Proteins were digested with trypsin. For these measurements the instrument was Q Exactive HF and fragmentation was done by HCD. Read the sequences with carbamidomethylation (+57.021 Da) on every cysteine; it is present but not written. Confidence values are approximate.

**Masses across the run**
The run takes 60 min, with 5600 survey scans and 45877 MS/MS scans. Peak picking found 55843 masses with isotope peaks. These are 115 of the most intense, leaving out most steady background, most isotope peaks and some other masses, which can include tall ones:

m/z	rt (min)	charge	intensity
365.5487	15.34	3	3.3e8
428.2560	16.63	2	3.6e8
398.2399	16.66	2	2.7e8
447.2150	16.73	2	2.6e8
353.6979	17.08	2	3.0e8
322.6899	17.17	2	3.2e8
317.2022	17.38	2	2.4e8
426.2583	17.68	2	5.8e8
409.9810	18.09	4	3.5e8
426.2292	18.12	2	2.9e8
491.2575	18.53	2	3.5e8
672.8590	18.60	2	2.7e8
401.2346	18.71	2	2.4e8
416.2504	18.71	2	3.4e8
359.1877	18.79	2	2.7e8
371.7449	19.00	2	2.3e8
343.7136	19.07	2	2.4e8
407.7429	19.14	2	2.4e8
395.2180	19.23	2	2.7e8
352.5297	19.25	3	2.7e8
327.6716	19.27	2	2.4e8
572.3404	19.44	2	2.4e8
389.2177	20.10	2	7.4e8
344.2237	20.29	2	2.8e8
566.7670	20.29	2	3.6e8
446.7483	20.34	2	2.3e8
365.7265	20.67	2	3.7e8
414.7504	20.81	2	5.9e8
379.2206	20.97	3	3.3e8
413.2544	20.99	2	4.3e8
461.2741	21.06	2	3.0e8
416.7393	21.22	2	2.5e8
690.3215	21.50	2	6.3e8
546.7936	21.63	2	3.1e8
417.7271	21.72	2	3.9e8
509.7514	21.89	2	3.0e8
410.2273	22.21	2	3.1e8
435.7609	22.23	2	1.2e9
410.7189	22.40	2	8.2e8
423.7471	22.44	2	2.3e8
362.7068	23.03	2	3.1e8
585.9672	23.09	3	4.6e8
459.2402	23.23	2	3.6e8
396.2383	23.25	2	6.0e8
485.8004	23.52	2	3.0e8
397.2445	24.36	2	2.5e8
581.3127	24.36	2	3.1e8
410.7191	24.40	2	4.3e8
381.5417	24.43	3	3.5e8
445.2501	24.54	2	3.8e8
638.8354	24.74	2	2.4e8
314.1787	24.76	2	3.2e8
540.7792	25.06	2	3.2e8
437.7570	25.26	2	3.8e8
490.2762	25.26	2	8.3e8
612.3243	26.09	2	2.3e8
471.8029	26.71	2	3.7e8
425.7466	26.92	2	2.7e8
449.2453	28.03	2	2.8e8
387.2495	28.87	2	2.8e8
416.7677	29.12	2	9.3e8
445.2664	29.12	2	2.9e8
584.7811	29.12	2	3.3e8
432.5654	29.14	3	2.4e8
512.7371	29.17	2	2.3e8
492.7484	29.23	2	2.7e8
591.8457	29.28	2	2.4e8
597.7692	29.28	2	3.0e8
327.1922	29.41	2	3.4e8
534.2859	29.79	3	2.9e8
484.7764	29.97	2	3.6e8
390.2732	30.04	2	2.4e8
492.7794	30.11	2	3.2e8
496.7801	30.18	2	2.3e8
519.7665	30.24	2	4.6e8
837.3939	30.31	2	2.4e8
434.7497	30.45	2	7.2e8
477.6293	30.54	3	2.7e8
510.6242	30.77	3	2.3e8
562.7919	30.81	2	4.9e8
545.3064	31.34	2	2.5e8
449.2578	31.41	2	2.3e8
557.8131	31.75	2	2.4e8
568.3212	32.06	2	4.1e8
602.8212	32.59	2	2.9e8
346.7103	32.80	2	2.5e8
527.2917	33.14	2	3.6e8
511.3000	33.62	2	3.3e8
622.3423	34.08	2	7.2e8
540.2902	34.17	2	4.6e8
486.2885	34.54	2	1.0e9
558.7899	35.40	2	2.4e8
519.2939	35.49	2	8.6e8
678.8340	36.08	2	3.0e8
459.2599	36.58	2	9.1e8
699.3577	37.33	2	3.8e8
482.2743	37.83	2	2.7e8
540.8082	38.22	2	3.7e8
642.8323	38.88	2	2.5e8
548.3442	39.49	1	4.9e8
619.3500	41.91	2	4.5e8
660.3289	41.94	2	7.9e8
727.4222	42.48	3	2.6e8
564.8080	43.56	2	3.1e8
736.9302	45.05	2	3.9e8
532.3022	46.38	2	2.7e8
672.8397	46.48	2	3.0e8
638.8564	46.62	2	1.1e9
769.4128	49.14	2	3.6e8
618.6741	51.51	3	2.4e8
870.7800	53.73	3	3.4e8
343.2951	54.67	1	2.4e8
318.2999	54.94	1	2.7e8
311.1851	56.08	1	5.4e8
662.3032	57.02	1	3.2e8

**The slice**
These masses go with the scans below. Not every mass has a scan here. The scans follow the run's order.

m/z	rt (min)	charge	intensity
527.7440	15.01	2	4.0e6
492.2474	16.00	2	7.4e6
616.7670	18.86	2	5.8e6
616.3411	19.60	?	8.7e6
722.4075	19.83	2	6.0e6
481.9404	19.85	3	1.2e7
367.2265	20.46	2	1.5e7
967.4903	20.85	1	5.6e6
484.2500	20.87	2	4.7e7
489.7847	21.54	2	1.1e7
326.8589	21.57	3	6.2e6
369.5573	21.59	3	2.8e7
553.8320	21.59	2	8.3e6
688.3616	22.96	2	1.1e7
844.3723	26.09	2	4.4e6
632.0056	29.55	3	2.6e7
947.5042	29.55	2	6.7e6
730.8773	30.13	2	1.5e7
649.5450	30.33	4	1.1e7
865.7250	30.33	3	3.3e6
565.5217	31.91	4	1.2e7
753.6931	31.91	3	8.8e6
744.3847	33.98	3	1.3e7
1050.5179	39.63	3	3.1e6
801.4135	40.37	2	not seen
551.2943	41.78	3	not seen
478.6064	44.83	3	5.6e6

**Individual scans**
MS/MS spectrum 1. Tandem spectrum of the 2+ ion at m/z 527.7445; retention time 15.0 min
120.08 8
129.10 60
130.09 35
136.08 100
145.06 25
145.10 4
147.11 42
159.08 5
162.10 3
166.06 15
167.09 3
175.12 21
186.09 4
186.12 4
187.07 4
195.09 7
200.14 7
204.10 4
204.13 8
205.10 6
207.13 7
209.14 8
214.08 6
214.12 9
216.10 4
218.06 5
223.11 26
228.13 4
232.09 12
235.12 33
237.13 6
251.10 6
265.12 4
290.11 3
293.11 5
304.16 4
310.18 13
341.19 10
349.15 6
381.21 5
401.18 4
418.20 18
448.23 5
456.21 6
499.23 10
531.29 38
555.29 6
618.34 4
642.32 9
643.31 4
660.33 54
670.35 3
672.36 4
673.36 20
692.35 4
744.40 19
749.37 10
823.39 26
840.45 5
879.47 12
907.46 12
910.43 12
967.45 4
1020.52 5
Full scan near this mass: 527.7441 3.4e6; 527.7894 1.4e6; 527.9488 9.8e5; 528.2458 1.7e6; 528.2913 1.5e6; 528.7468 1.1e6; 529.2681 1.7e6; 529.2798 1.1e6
Fragment ions:
ion	m/z
y1 +R	175.12
y2 +E	304.16
y3 +N	418.20
y4 +I	531.29
y5 +E	660.33
y6 +Y	823.39
y7 +S	910.43
y8 +G	967.45
b2 +SG	145.06
b3 +S	232.09
y3-NH3	401.18
y5-H2O	642.32
b3-H2O	214.08
a3	204.10
int IN-CO	200.14
int SY-CO	223.11
int IN	228.13
int SY	251.10
int YE-CO	265.12
int YE	293.11
imm(Y)	136.08
Top candidate: SGSYEINER
Confidence: almost certain, 99%

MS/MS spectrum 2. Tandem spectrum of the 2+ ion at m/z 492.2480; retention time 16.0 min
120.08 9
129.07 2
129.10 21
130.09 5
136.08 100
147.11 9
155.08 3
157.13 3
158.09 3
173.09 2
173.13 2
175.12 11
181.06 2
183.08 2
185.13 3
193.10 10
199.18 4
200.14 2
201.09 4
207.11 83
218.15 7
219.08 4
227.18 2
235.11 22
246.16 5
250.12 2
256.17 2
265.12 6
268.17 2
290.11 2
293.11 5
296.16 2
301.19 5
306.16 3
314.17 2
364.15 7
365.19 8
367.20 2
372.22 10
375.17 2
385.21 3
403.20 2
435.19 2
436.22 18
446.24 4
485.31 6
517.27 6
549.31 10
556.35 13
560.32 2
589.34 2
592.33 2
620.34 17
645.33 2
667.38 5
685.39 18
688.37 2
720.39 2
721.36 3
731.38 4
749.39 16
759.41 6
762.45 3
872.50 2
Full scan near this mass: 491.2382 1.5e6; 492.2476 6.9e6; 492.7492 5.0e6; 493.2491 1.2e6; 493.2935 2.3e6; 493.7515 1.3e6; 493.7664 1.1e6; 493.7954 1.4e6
Fragment ions:
ion	m/z
y1 +K	147.11
y2 +A	218.15
y3 +M(+15.99)	365.19
y4 +A	436.22
y5 +I	549.31
y6 +A	620.34
y7 +E	749.39
b2 +AY	235.11
b3 +E	364.15
b4 +A	435.19
y1-H2O	129.10
y1-NH3	130.09
y2-H2O	200.14
y3-CH4SO	301.19
y4-CH4SO	372.22
y5-CH4SO	485.31
y6-CH4SO	556.35
y7-CH4SO	685.39
y7-H2O	731.38
a2	207.11
int AI-CO	157.13
int EA-CO	173.09
int EA-H2O	183.08
int AI	185.13
int EA	201.09
int AM(+15.99)	219.08
int AIA	256.17
int YE-CO	265.12
int AM(+15.99)A	290.11
int YE	293.11
int EAI-H2O	296.16
int EAI	314.17
int EAIA	385.21
int AIAM(+15.99)	403.20
imm(Y)	136.08
Top candidate: AYEAIAM(+15.99)AK
Confidence: almost certain, 99%

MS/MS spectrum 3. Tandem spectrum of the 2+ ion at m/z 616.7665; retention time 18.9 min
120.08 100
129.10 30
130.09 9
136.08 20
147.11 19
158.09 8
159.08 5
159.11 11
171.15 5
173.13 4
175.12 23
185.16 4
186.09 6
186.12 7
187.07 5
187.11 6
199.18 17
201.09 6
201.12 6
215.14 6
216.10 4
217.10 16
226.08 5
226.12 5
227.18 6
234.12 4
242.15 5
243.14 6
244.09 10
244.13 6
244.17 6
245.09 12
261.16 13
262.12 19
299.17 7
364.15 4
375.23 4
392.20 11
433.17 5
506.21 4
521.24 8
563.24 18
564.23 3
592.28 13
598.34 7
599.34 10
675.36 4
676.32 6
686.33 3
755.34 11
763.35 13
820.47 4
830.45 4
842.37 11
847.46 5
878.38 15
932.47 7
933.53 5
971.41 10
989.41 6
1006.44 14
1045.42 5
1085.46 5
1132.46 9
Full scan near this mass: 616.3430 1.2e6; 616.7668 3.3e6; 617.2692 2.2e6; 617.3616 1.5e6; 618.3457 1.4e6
Fragment ions:
ion	m/z
y1 +K	147.11
y2 +N	261.16
y3 +M	392.20
y4 +E	521.24
y5 +A	592.28
y6 +Y	755.34
y7 +S	842.37
y8 +E	971.41
y9 +N	1085.46
b2 +FN	262.12
y1-H2O	129.10
y1-NH3	130.09
y2-NH3	244.13
b2-NH3	245.09
a2	234.12
int AE	201.09
int NE-CO	216.10
int NE-H2O	226.08
int NE	244.09
int YAE	364.15
imm(F)	120.08
imm(Y)	136.08
Top candidate: FNESYAEMNK
Confidence: almost certain, 99%

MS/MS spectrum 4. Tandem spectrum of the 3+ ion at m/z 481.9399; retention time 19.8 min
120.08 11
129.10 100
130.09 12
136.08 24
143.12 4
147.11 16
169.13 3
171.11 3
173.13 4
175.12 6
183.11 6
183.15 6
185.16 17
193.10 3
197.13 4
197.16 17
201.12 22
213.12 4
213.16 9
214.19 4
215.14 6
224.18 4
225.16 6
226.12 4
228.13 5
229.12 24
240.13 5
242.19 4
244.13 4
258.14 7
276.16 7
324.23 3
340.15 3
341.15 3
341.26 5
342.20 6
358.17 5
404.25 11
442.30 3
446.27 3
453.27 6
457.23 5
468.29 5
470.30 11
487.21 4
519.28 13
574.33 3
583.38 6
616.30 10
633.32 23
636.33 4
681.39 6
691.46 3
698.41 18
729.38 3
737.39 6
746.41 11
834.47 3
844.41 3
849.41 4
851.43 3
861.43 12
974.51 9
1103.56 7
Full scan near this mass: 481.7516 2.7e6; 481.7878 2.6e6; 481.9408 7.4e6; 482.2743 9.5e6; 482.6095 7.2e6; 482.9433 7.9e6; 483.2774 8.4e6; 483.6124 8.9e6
Fragment ions:
ion	m/z
y1 +K	147.11
y2 +E	276.16
y3 +K	404.25
y4 +D	519.28
y5 +N	633.32
y6 +L	746.41
y7 +D	861.43
y8 +L	974.51
y9 +E	1103.56
b2 +KI	242.19
b3 +V	341.26
b4 +E	470.30
b5 +L	583.38
b6 +D	698.41
y1-H2O	129.10
y1-NH3	130.09
y2-H2O	258.14
y5-NH3	616.30
y6-NH3	729.38
y7-NH3	844.41
b2-H2O	224.18
b2-NH3	225.16
b3-NH3	324.23
b4-NH3	453.27
b6-NH3	681.39
a2	214.19
a4	442.30
int IVE	342.20
int VELD	457.23
int NDKE	487.21
Top candidate: KIVELDLNDKEK
Confidence: almost certain, 99%

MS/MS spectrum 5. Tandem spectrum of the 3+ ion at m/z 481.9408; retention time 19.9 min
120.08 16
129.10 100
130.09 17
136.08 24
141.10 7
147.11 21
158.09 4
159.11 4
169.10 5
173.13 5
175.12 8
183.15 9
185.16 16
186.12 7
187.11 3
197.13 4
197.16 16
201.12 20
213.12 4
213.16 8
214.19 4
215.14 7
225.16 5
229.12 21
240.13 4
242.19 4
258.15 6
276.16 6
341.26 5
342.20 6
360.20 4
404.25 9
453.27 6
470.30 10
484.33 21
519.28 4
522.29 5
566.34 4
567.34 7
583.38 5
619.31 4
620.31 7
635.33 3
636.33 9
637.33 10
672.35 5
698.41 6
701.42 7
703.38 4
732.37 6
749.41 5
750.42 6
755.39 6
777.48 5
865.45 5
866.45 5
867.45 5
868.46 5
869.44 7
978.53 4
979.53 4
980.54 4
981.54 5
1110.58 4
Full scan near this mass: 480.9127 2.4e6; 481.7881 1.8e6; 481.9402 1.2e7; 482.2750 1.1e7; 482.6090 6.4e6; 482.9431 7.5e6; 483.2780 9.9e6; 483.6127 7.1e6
The same precursor as scan 4 and at about the same time. Shared peaks include that scan's b3, b4, b5, b6, y1, y2, y3 and y4.
Fragment ions:
ion	m/z
y1 +K	147.11
y2 +E	276.16
y3 +K	404.25
y4 +D	519.28
b2 +KI	242.19
b3 +V	341.26
b4 +E	470.30
b5 +L	583.38
b6 +D	698.41
y1-H2O	129.10
y1-NH3	130.09
y2-H2O	258.15
b2-NH3	225.16
b4-NH3	453.27
a2	214.19
Top candidate: KIVELDLNDKEK
Confidence: almost certain, 99%

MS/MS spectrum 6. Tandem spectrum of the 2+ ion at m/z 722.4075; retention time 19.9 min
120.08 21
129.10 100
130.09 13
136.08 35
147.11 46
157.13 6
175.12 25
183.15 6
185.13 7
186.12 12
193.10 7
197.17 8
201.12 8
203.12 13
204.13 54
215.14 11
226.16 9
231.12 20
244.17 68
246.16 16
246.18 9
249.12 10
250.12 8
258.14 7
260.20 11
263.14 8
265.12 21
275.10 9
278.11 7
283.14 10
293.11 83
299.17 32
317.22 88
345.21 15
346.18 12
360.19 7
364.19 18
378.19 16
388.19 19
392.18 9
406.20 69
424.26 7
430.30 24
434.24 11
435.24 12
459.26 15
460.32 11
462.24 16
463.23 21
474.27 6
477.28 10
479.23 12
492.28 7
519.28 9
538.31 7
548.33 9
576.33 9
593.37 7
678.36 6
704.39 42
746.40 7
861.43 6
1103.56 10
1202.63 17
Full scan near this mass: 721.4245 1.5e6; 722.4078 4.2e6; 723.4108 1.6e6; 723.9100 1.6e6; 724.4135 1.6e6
Same neutral mass as scan 4, at another charge and at about the same time. Shared peaks include that scan's y1, y4, y6, y7 and y9.
Fragment ions:
ion	m/z
y1 +K	147.11
y4 +DKE	519.28
y6 +LN	746.40
y7 +D	861.43
y9 +EL	1103.56
y10 +V	1202.63
y1-H2O	129.10
y1-NH3	130.09
y2-H2O	258.14
b10-NH3++	576.33
Top candidate: KIVELDLNDKEK
Confidence: highly likely, 90%

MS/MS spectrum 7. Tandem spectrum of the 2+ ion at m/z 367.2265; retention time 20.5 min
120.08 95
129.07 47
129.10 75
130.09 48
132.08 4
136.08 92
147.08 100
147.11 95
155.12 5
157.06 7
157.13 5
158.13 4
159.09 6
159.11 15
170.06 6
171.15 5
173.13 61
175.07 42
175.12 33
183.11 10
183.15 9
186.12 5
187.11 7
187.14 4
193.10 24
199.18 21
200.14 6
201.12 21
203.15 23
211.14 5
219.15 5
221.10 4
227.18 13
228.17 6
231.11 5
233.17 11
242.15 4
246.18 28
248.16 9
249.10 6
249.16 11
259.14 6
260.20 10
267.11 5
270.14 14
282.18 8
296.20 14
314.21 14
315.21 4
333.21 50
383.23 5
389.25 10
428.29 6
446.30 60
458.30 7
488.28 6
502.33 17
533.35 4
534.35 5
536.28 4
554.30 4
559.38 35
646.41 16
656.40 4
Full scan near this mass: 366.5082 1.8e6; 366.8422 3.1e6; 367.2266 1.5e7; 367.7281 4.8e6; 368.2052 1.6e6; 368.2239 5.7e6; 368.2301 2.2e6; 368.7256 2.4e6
Fragment ions:
ion	m/z
y1 +K	147.11
y2 +V	246.18
y3 +S	333.21
y4 +L	446.30
y5 +I	559.38
y6 +S	646.41
b2 +SS	175.07
y1-H2O	129.10
y1-NH3	130.09
y2-H2O	228.17
y3-H2O	315.21
y4-H2O	428.29
b2-H2O	157.06
b3-H2O	270.14
b4-H2O	383.23
a2	147.08
int SIL-H2O	296.20
int SIL	314.21
Top candidate: SSILSVK
Confidence: almost certain, 99%

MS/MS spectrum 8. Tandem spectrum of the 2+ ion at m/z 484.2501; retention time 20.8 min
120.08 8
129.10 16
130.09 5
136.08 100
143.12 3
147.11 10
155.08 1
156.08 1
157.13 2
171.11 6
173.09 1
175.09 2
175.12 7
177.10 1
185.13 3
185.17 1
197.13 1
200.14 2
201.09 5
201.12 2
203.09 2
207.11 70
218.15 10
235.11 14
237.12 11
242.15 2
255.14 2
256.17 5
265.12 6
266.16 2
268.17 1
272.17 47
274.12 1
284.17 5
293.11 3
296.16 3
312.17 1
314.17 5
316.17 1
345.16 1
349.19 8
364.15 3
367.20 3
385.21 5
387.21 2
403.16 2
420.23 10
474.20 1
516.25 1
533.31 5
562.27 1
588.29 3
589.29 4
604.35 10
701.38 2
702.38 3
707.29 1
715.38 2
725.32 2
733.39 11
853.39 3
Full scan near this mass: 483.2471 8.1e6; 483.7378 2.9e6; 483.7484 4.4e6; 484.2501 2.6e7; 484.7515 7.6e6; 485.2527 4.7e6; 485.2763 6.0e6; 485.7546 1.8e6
Relative to scan 2, this peptide measures about 16.00 Da lighter. The peaks in common include scan 2's b2, b3, y1 and y2. Shifted by that mass: scan 2's y3 to 349.19, y4 to 420.23, y5 to 533.31, y6 to 604.35, y7 to 733.39.
Fragment ions:
ion	m/z
y1 +K	147.11
y2 +A	218.15
y3 +M	349.19
y4 +A	420.23
y5 +I	533.31
y6 +A	604.35
y7 +E	733.39
y7++	367.20
b2 +AY	235.11
b3 +E	364.15
y1-H2O	129.10
y1-NH3	130.09
y2-H2O	200.14
y2-NH3	201.12
y7-H2O	715.38
a2	207.11
int AI-CO	157.13
int EA-CO	173.09
int AM-CO	175.09
int AI	185.13
int EA	201.09
int AM	203.09
int AIA	256.17
int YE-CO	265.12
int AMA	274.12
int YE	293.11
int EAI-H2O	296.16
int EAI	314.17
int IAM	316.17
int EAIA	385.21
int AIAM	387.21
imm(Y)	136.08
Top candidate: AYEAIAMAK
Confidence: almost certain, 99%

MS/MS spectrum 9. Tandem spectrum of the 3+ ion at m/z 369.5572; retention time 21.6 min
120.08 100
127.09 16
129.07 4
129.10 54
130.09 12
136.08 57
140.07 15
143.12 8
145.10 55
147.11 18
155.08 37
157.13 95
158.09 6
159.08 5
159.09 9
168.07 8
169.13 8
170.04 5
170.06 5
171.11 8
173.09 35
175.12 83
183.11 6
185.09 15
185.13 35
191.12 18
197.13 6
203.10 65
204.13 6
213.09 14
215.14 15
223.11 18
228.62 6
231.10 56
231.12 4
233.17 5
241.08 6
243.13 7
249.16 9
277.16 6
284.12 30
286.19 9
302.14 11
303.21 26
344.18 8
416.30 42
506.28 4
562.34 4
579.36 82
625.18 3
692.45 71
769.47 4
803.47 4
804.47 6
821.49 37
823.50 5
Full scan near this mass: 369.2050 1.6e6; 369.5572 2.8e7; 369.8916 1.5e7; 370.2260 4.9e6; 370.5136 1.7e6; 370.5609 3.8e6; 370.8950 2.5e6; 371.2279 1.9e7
Fragment ions:
ion	m/z
y1 +R	175.12
y2 +K	303.21
y3 +L	416.30
y4 +Y	579.36
y5 +L	692.45
y6 +E	821.49
b2 +IA	185.13
y1-NH3	158.09
y2-NH3	286.19
y4-NH3	562.34
a2	157.13
int AT-CO	145.10
int AT-H2O	155.08
int AT	173.09
int TE-CO	203.10
int TE-H2O	213.09
int EL-CO	215.14
int TE	231.10
int EL	243.13
int LY-CO	249.16
int LY	277.16
int ATE-H2O	284.12
int ATE	302.14
int TEL	344.18
imm(Y)	136.08
Top candidate: IATELYLKR
Confidence: almost certain, 99%

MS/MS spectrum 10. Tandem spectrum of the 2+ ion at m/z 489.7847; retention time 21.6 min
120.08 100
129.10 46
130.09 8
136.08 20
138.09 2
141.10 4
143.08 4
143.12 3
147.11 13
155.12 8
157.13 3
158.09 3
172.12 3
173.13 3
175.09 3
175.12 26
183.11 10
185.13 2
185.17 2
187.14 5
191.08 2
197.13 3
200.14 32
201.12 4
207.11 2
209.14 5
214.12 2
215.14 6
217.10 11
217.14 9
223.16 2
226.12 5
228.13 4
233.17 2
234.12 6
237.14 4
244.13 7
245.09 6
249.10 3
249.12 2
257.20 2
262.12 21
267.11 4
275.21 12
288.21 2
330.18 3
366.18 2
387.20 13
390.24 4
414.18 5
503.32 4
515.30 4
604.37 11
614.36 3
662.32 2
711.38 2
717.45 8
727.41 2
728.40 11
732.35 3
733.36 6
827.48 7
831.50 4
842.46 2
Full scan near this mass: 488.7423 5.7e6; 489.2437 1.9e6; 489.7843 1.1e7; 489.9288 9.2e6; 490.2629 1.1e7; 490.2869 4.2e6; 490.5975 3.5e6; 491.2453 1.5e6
Fragment ions:
ion	m/z
y1 +K	147.11
y2 +K	275.21
y3 +D	390.24
y4 +L	503.32
y5 +T	604.37
y6 +I	717.45
y7 +N	831.50
b2 +FN	262.12
y1-H2O	129.10
y1-NH3	130.09
y2-H2O	257.20
b2-NH3	245.09
a2	234.12
imm(F)	120.08
Top candidate: FNITLDKK
Confidence: almost certain, 99%

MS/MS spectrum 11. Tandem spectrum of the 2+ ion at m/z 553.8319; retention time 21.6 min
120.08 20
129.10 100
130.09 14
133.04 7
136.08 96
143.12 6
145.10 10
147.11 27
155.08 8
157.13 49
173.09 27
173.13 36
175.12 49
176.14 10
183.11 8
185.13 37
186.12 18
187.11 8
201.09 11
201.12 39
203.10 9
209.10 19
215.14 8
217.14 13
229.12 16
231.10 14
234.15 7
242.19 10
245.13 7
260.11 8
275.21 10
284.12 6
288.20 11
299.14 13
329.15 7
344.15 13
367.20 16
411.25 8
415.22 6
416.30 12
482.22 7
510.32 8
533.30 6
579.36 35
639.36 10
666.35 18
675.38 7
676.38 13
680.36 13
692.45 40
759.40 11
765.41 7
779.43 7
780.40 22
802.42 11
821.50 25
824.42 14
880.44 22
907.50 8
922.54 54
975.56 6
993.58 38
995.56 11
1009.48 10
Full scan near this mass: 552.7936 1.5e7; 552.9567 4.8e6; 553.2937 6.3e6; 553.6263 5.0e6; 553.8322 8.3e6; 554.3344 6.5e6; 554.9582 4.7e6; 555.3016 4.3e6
Same neutral mass as scan 9, in a different charge state and at about the same time. Recurring here: scan 9's b2, y1, y3, y4, y5 and y6.
Fragment ions:
ion	m/z
y1 +R	175.12
y3 +LK	416.30
y4 +Y	579.36
y5 +L	692.45
y6 +E	821.50
y6++	411.25
y7 +T	922.54
y8 +A	993.58
b2 +IA	185.13
b4 +TE	415.22
y8-H2O	975.56
a2	157.13
imm(Y)	136.08
Top candidate: IATELYLKR
Confidence: almost certain, 99%

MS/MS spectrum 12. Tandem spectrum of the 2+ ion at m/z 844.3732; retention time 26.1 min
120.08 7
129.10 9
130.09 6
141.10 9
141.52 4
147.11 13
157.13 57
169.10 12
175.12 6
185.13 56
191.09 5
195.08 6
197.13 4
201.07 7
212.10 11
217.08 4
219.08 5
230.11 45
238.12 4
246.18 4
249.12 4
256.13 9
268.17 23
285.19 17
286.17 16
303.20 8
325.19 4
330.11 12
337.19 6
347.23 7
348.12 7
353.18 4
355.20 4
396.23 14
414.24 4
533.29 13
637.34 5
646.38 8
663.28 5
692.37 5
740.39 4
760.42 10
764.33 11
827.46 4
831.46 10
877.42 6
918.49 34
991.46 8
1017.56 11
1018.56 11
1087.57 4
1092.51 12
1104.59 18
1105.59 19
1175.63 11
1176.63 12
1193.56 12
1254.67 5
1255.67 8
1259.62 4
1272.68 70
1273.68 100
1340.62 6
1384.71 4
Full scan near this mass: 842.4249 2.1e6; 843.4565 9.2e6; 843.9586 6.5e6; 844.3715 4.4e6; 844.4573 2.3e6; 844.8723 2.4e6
Fragment ions:
ion	m/z
y1 +K	147.11
y5	663.28
y6 +T	764.33
y7 +L	877.42
y8 +N	991.46
y9 +T	1092.51
y10 +T	1193.56
y11 +F	1340.62
b2 +MS	219.08
b3 +E	348.12
y1-H2O	129.10
y1-NH3	130.09
b2-H2O	201.07
b3-H2O	330.11
a2	191.09
imm(F)	120.08
Top candidate: MSEFTTNLTEEEEK
Confidence: highly likely, 90%

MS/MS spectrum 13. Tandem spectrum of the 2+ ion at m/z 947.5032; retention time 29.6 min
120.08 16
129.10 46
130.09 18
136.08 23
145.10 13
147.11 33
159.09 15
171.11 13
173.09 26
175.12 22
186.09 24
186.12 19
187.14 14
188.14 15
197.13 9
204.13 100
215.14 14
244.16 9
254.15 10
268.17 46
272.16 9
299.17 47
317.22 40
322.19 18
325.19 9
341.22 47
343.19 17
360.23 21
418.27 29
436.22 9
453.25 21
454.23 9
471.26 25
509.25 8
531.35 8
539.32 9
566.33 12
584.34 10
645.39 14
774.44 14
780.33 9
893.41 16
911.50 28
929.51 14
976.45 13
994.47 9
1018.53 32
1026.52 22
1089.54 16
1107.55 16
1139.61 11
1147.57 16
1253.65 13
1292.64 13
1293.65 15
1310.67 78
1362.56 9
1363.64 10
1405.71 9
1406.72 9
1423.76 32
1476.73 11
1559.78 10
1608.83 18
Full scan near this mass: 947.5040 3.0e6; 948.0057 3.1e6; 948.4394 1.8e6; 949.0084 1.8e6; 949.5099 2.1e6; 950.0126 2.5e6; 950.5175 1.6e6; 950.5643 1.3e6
Fragment ions:
ion	m/z
y1 +K	147.11
y2 +G	204.13
y3 +I	317.22
y4 +T	418.27
y5 +L	531.35
y6 +N	645.39
y7 +E	774.44
y8 +H	911.50
y9 +D	1026.52
y10 +L	1139.61
y11 +N	1253.65
y12 +G	1310.67
y13 +I	1423.76
y15 +GQ	1608.83
b2 +AT	173.09
b4 +IG	343.19
b5 +Q	471.26
b6 +I	584.34
b14	1476.73
y1-H2O	129.10
y1-NH3	130.09
y2-H2O	186.12
y12-NH3	1293.65
y13-NH3	1406.72
b3-H2O	268.17
b4-H2O	325.19
b5-H2O	453.25
b5-NH3	454.23
b6-H2O	566.33
b15-H2O	1559.78
a2	145.10
int IG	171.11
int GQ	186.09
int TI-CO	187.14
int TI-H2O	197.13
int TI	215.14
int TIG-H2O	254.15
int TIG	272.16
int IGQ	299.17
Top candidate: ATIGQIGNLDHENLTIGK
Confidence: almost certain, 99%

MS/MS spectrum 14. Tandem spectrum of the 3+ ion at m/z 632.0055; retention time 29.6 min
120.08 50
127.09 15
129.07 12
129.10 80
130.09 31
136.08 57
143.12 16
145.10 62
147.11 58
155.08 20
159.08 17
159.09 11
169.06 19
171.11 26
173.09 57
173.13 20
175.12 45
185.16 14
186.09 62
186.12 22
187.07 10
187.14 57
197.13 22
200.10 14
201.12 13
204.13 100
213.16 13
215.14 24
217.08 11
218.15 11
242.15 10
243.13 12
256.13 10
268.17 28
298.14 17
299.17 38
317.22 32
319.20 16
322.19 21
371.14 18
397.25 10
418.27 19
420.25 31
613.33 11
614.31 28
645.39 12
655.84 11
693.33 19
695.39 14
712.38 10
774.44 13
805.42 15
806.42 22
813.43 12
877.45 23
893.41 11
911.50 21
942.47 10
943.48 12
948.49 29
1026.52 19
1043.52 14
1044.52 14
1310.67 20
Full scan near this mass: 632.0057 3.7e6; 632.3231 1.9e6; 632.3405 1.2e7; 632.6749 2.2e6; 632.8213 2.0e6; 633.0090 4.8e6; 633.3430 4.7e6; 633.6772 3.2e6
Same neutral mass as scan 13, at another charge and at about the same time. Recurring here: that scan's y2, y3, y4, y6, y7, y8, y9 and y12.
Fragment ions:
ion	m/z
y1 +K	147.11
y2 +G	204.13
y3 +I	317.22
y4 +T	418.27
y6 +NL	645.39
y7 +E	774.44
y8 +H	911.50
y9 +D	1026.52
y12 +GNL	1310.67
y12++	655.84
y13++ +I	712.38
b2 +AT	173.09
y1-H2O	129.10
y1-NH3	130.09
y2-H2O	186.12
y4-NH3++	201.12
b2-H2O	155.08
b3-H2O	268.17
a2	145.10
int IGQ	299.17
Top candidate: ATIGQIGNLDHENLTIGK
Confidence: almost certain, 99%

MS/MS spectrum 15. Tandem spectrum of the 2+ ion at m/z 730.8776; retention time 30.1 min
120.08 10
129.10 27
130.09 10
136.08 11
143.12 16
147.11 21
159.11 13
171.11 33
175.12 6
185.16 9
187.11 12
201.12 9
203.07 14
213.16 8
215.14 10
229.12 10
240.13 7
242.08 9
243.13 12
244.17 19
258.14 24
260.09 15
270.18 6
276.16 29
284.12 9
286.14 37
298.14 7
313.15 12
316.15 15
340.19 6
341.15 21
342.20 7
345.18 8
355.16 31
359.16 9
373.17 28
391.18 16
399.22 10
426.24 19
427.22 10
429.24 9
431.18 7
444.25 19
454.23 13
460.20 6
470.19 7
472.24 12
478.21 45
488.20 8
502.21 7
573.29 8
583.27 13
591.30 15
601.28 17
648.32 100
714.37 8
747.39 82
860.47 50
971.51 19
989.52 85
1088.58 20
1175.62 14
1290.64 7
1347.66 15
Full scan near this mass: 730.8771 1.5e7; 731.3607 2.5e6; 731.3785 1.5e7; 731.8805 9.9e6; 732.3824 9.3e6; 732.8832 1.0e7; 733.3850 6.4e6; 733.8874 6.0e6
Fragment ions:
ion	m/z
y1 +K	147.11
y2 +E	276.16
y3 +D	391.18
y4 +S	478.21
y5 +L	591.30
y6 +G	648.32
y7 +V	747.39
y8 +I	860.47
y9 +E	989.52
y10 +V	1088.58
y11 +S	1175.62
y12 +D	1290.64
y13 +G	1347.66
b2 +LG	171.11
b3 +D	286.14
b4 +S	373.17
b5 +V	472.24
b6 +E	601.28
b7 +I	714.37
y1-H2O	129.10
y1-NH3	130.09
y4-H2O	460.20
y5-H2O	573.29
y9-H2O	971.51
b4-H2O	355.16
b5-H2O	454.23
b6-H2O	583.27
a2	143.12
a3	258.14
a4	345.18
a5	444.25
int SV-CO	159.11
int IV-CO	185.16
int SV	187.11
int LS	201.12
int DS	203.07
int IV	213.16
int EI-CO	215.14
int VE	229.12
int GDS-H2O	242.08
int EI	243.13
int GDS	260.09
int IVG	270.18
int SVE-H2O	298.14
int SVE	316.15
int VEI	342.20
int GDSV	359.16
int EIVG	399.22
int SVEI	429.24
int DSVE	431.18
Top candidate: LGDSVEIVGLSDEK
Confidence: almost certain, 99%

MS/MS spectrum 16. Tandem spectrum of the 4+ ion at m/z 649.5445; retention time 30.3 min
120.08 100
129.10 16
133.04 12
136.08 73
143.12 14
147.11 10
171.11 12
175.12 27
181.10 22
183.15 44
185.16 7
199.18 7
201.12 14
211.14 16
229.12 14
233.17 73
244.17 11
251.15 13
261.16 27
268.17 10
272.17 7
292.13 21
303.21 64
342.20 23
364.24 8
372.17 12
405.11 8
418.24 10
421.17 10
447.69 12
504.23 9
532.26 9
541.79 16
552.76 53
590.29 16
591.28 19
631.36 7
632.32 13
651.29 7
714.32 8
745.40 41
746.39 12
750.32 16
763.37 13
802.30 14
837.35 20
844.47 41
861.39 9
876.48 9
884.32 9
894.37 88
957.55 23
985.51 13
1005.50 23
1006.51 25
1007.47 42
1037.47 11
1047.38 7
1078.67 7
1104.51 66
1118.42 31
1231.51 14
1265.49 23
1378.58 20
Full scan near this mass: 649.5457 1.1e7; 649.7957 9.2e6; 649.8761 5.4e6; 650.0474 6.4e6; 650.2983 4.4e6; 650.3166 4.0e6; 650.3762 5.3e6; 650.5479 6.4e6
Fragment ions:
ion	m/z
y1 +R	175.12
y2 +K	303.21
y3 +D	418.24
y5 +GD	590.29
y6 +C	750.32
y7 +S	837.35
y8 +G	894.37
y8++	447.69
y9++ +L	504.23
y10 +P	1104.51
y10++	552.76
b2 +IF	261.16
b5 +AYH	632.32
b6 +L	745.40
b11	1378.58
a2	233.17
int LG-CO	143.12
int LG	171.11
int LP-CO	183.15
int DL-CO	201.12
int LP	211.14
int DL	229.12
int HL	251.15
int PLG	268.17
int AYH	372.17
int DCE	405.11
imm(F)	120.08
imm(C(cam))	133.04
imm(Y)	136.08
Top candidate: IFAYHLNDCEDLPLGSCGDDKR
Confidence: almost certain, 99%

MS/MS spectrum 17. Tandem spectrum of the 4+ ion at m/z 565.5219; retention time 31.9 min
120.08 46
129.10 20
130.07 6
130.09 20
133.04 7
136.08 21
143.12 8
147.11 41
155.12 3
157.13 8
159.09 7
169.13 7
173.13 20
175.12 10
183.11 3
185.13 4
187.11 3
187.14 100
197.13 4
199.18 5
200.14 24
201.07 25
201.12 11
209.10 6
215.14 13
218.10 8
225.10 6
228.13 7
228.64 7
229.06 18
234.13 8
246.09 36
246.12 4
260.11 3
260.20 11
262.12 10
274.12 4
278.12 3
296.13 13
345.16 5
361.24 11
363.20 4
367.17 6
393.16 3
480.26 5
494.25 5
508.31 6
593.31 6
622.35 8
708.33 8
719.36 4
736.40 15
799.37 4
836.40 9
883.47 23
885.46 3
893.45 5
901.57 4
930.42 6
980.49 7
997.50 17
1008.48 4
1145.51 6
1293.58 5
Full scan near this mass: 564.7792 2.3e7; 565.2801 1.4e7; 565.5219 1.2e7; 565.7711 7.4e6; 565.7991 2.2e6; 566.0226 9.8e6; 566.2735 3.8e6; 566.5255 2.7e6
Fragment ions:
ion	m/z
y1 +R	175.12
y3 +ST	363.20
y4 +M	494.25
y5 +V	593.31
y6 +D	708.33
y7 +Q	836.40
y10 +GDH	1145.51
b2 +TL	215.14
b2-H2O	197.13
a2	187.14
int ASH-H2O	278.12
int ASH	296.13
int ALC	345.16
int ASHA	367.17
imm(F)	120.08
imm(C(cam))	133.04
Top candidate: TLASHALCIFGDHQDVMSTR
Confidence: highly likely, 90%
Further peaks fit a co-eluting peptide: MNFNNFTIK, charge 2, m/z 564.78; its peaks: y1 147.11, b2 246.09, y2 260.20, y3 361.24, b3 393.16, y4 508.31, y5 622.35, y6 736.40, y7 883.47

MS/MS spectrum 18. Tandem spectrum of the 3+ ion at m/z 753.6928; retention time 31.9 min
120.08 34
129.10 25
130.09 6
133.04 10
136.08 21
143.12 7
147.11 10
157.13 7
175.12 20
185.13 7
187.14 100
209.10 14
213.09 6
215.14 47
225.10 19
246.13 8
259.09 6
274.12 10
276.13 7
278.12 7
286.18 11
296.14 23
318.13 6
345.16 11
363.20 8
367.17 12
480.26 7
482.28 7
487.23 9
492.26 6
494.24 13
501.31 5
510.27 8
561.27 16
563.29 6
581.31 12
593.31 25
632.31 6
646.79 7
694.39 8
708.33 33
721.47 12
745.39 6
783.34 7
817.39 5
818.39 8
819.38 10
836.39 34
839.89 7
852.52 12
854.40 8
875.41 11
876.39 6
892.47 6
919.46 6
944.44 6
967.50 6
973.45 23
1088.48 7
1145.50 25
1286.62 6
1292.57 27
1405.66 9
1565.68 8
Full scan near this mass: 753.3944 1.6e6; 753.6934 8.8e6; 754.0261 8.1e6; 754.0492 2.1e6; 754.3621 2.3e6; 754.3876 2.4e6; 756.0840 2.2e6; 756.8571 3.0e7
The same neutral mass as scan 17, in a different charge state and at about the same time. The peaks in common include scan 17's b2, y1, y3, y4, y5, y6, y7 and y10.
Fragment ions:
ion	m/z
y1 +R	175.12
y3 +ST	363.20
y4 +M	494.24
y5 +V	593.31
y6 +D	708.33
y7 +Q	836.39
y8 +H	973.45
y8++	487.23
y9 +D	1088.48
y10 +G	1145.50
y11 +F	1292.57
y11++	646.79
y12 +I	1405.66
y13 +C	1565.68
y13++	783.34
y14++ +L	839.89
y15++ +A	875.41
b2 +TL	215.14
b3 +A	286.18
b5 +SH	510.27
b6 +A	581.31
b7 +L	694.39
b9 +CI	967.50
b12 +FGD	1286.62
y7-H2O	818.39
b5-H2O	492.26
a2	187.14
int LA-CO	157.13
int LA	185.13
int HA	209.10
int SH	225.10
int LC-CO	246.13
int LC	274.12
int ASH-H2O	278.12
int ASH	296.14
int ALC	345.16
int ASHA	367.17
imm(F)	120.08
imm(C(cam))	133.04
Top candidate: TLASHALCIFGDHQDVMSTR
Confidence: almost certain, 99%

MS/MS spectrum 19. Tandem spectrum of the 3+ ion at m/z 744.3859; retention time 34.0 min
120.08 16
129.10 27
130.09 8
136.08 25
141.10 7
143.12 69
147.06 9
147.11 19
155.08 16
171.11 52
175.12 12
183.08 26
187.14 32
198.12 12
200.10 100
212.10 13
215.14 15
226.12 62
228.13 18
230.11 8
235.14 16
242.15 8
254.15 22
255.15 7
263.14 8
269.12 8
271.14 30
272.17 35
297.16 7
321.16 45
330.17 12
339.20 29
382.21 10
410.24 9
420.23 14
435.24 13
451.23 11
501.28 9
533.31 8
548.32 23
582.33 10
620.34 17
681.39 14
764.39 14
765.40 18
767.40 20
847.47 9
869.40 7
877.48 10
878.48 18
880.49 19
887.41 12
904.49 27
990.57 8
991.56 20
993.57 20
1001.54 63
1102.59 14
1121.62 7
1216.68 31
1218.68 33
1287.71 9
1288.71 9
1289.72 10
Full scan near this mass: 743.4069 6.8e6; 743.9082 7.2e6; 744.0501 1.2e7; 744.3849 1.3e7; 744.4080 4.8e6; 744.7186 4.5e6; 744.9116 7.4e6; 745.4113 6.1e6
Fragment ions: no assignments
Top candidate: none found

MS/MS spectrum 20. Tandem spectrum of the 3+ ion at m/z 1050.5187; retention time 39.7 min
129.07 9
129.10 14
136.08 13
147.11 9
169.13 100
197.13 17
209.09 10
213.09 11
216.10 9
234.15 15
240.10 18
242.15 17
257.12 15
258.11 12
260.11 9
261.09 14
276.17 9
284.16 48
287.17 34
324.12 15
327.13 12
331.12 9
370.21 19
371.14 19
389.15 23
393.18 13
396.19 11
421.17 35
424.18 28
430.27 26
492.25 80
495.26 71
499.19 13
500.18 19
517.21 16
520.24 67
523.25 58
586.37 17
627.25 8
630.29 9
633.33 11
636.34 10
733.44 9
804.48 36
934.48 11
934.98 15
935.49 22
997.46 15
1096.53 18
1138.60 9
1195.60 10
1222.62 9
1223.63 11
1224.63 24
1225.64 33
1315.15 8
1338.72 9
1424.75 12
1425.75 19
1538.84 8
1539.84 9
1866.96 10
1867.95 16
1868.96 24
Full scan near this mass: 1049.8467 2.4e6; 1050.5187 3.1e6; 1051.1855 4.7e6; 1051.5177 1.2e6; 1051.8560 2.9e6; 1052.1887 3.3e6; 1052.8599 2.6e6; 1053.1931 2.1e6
Fragment ions: no assignments
Top candidate: unassigned

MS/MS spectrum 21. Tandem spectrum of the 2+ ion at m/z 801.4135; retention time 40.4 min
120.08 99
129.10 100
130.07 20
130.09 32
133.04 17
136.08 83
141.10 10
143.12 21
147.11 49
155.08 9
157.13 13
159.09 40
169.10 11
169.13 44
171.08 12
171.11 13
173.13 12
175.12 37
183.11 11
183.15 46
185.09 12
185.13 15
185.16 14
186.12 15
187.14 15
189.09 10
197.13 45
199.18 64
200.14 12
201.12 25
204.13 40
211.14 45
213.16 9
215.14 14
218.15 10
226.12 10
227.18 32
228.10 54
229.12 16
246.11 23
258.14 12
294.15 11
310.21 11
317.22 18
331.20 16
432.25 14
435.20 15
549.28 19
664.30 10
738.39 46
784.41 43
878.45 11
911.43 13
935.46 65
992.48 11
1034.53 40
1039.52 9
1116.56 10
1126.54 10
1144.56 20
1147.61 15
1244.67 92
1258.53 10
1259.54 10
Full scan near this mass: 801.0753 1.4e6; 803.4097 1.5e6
Fragment ions: no assignments
Top candidate: no confident match

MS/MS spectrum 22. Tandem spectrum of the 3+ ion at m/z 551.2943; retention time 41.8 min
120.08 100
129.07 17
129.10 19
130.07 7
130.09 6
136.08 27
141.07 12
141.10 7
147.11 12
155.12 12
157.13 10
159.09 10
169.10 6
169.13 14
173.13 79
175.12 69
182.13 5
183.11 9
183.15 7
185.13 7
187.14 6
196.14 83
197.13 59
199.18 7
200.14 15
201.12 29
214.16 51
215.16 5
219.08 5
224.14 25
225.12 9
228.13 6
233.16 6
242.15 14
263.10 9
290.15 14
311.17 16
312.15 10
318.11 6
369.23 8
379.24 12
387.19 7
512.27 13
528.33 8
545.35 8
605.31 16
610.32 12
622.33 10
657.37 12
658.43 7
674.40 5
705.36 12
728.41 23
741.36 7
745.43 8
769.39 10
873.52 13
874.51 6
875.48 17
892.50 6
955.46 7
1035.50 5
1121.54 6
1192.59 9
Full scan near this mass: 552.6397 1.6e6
Fragment ions:
ion	m/z
y1 +R	175.12
y4 +TIR	545.35
y5 +E	674.40
y6 +A	745.43
y7 +F	892.50
y8++ +M	512.27
y10++ +AD	605.31
y12++ +SI	705.36
b2 +QL	242.15
y4-NH3	528.33
y5-NH3	657.37
y6-NH3	728.41
y7-NH3	875.48
y9-NH3	1121.54
y10-NH3	1192.59
b2-H2O	224.14
b2-NH3	225.12
b3-H2O	311.17
b3-NH3	312.15
b6-H2O	610.32
b7-H2O	741.36
a2	214.16
int IA-CO	157.13
int LS-CO	173.13
int LS-H2O	183.11
int IA	185.13
int LS	201.12
int ADM	318.11
int SIAD	387.19
imm(F)	120.08
Top candidate: QLSIADMFAETIRR via the M+1 peak
Confidence: almost certain, 99%

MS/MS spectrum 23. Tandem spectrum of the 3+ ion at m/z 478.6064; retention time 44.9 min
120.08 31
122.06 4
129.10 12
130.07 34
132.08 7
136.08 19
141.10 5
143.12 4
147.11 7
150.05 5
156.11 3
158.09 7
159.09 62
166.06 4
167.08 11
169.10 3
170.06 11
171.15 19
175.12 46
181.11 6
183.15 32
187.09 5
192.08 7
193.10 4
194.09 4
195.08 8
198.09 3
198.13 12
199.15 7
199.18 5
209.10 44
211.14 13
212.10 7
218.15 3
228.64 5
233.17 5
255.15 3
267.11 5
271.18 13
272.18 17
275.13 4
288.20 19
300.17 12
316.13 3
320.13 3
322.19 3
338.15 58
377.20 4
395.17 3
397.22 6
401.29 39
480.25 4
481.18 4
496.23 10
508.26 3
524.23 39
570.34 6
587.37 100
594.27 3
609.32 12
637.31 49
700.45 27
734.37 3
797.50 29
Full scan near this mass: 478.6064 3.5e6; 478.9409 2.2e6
Fragment ions:
ion	m/z
y1 +R	175.12
y2 +L	288.20
y3 +I	401.29
y4 +W	587.37
y5 +L	700.45
y6 +P	797.50
b2 +AH	209.10
b3 +E	338.15
b4 +W	524.23
b5 +I	637.31
b6 +P	734.37
y1-NH3	158.09
y2-NH3	271.18
y4-NH3	570.34
b3-H2O	320.13
b8-H2O++	508.26
a2	181.11
a4	496.23
a5	609.32
int IP-CO	183.15
int IP	211.14
int HE	267.11
int WI-CO	272.18
int WI	300.17
int EW	316.13
int WIP	397.22
imm(W)	159.09
Top candidate: AHEWIPLWILR
Confidence: almost certain, 99%

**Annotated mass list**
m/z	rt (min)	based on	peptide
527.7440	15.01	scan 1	SGSYEINER
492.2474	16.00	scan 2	AYEAIAM(+15.99)AK
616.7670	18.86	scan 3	FNESYAEMNK
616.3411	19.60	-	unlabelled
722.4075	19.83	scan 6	KIVELDLNDKEK
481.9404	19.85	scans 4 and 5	KIVELDLNDKEK
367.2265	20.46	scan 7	SSILSVK
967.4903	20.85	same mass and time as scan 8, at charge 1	AYEAIAMAK
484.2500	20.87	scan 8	AYEAIAMAK
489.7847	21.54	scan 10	FNITLDKK
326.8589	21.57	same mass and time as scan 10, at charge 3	FNITLDKK
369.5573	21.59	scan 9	IATELYLKR
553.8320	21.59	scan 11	IATELYLKR
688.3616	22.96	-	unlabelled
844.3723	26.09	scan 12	MSEFTTNLTEEEEK
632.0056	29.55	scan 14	ATIGQIGNLDHENLTIGK
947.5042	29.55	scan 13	ATIGQIGNLDHENLTIGK
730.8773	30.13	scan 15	LGDSVEIVGLSDEK
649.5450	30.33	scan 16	IFAYHLNDCEDLPLGSCGDDKR
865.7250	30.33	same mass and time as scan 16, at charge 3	IFAYHLNDCEDLPLGSCGDDKR
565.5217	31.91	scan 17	TLASHALCIFGDHQDVMSTR
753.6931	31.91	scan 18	TLASHALCIFGDHQDVMSTR
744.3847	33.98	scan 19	unlabelled
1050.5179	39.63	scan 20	unlabelled
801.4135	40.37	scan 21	unlabelled
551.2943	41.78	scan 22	QLSIADMFAETIRR via the M+1 peak
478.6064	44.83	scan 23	AHEWIPLWILR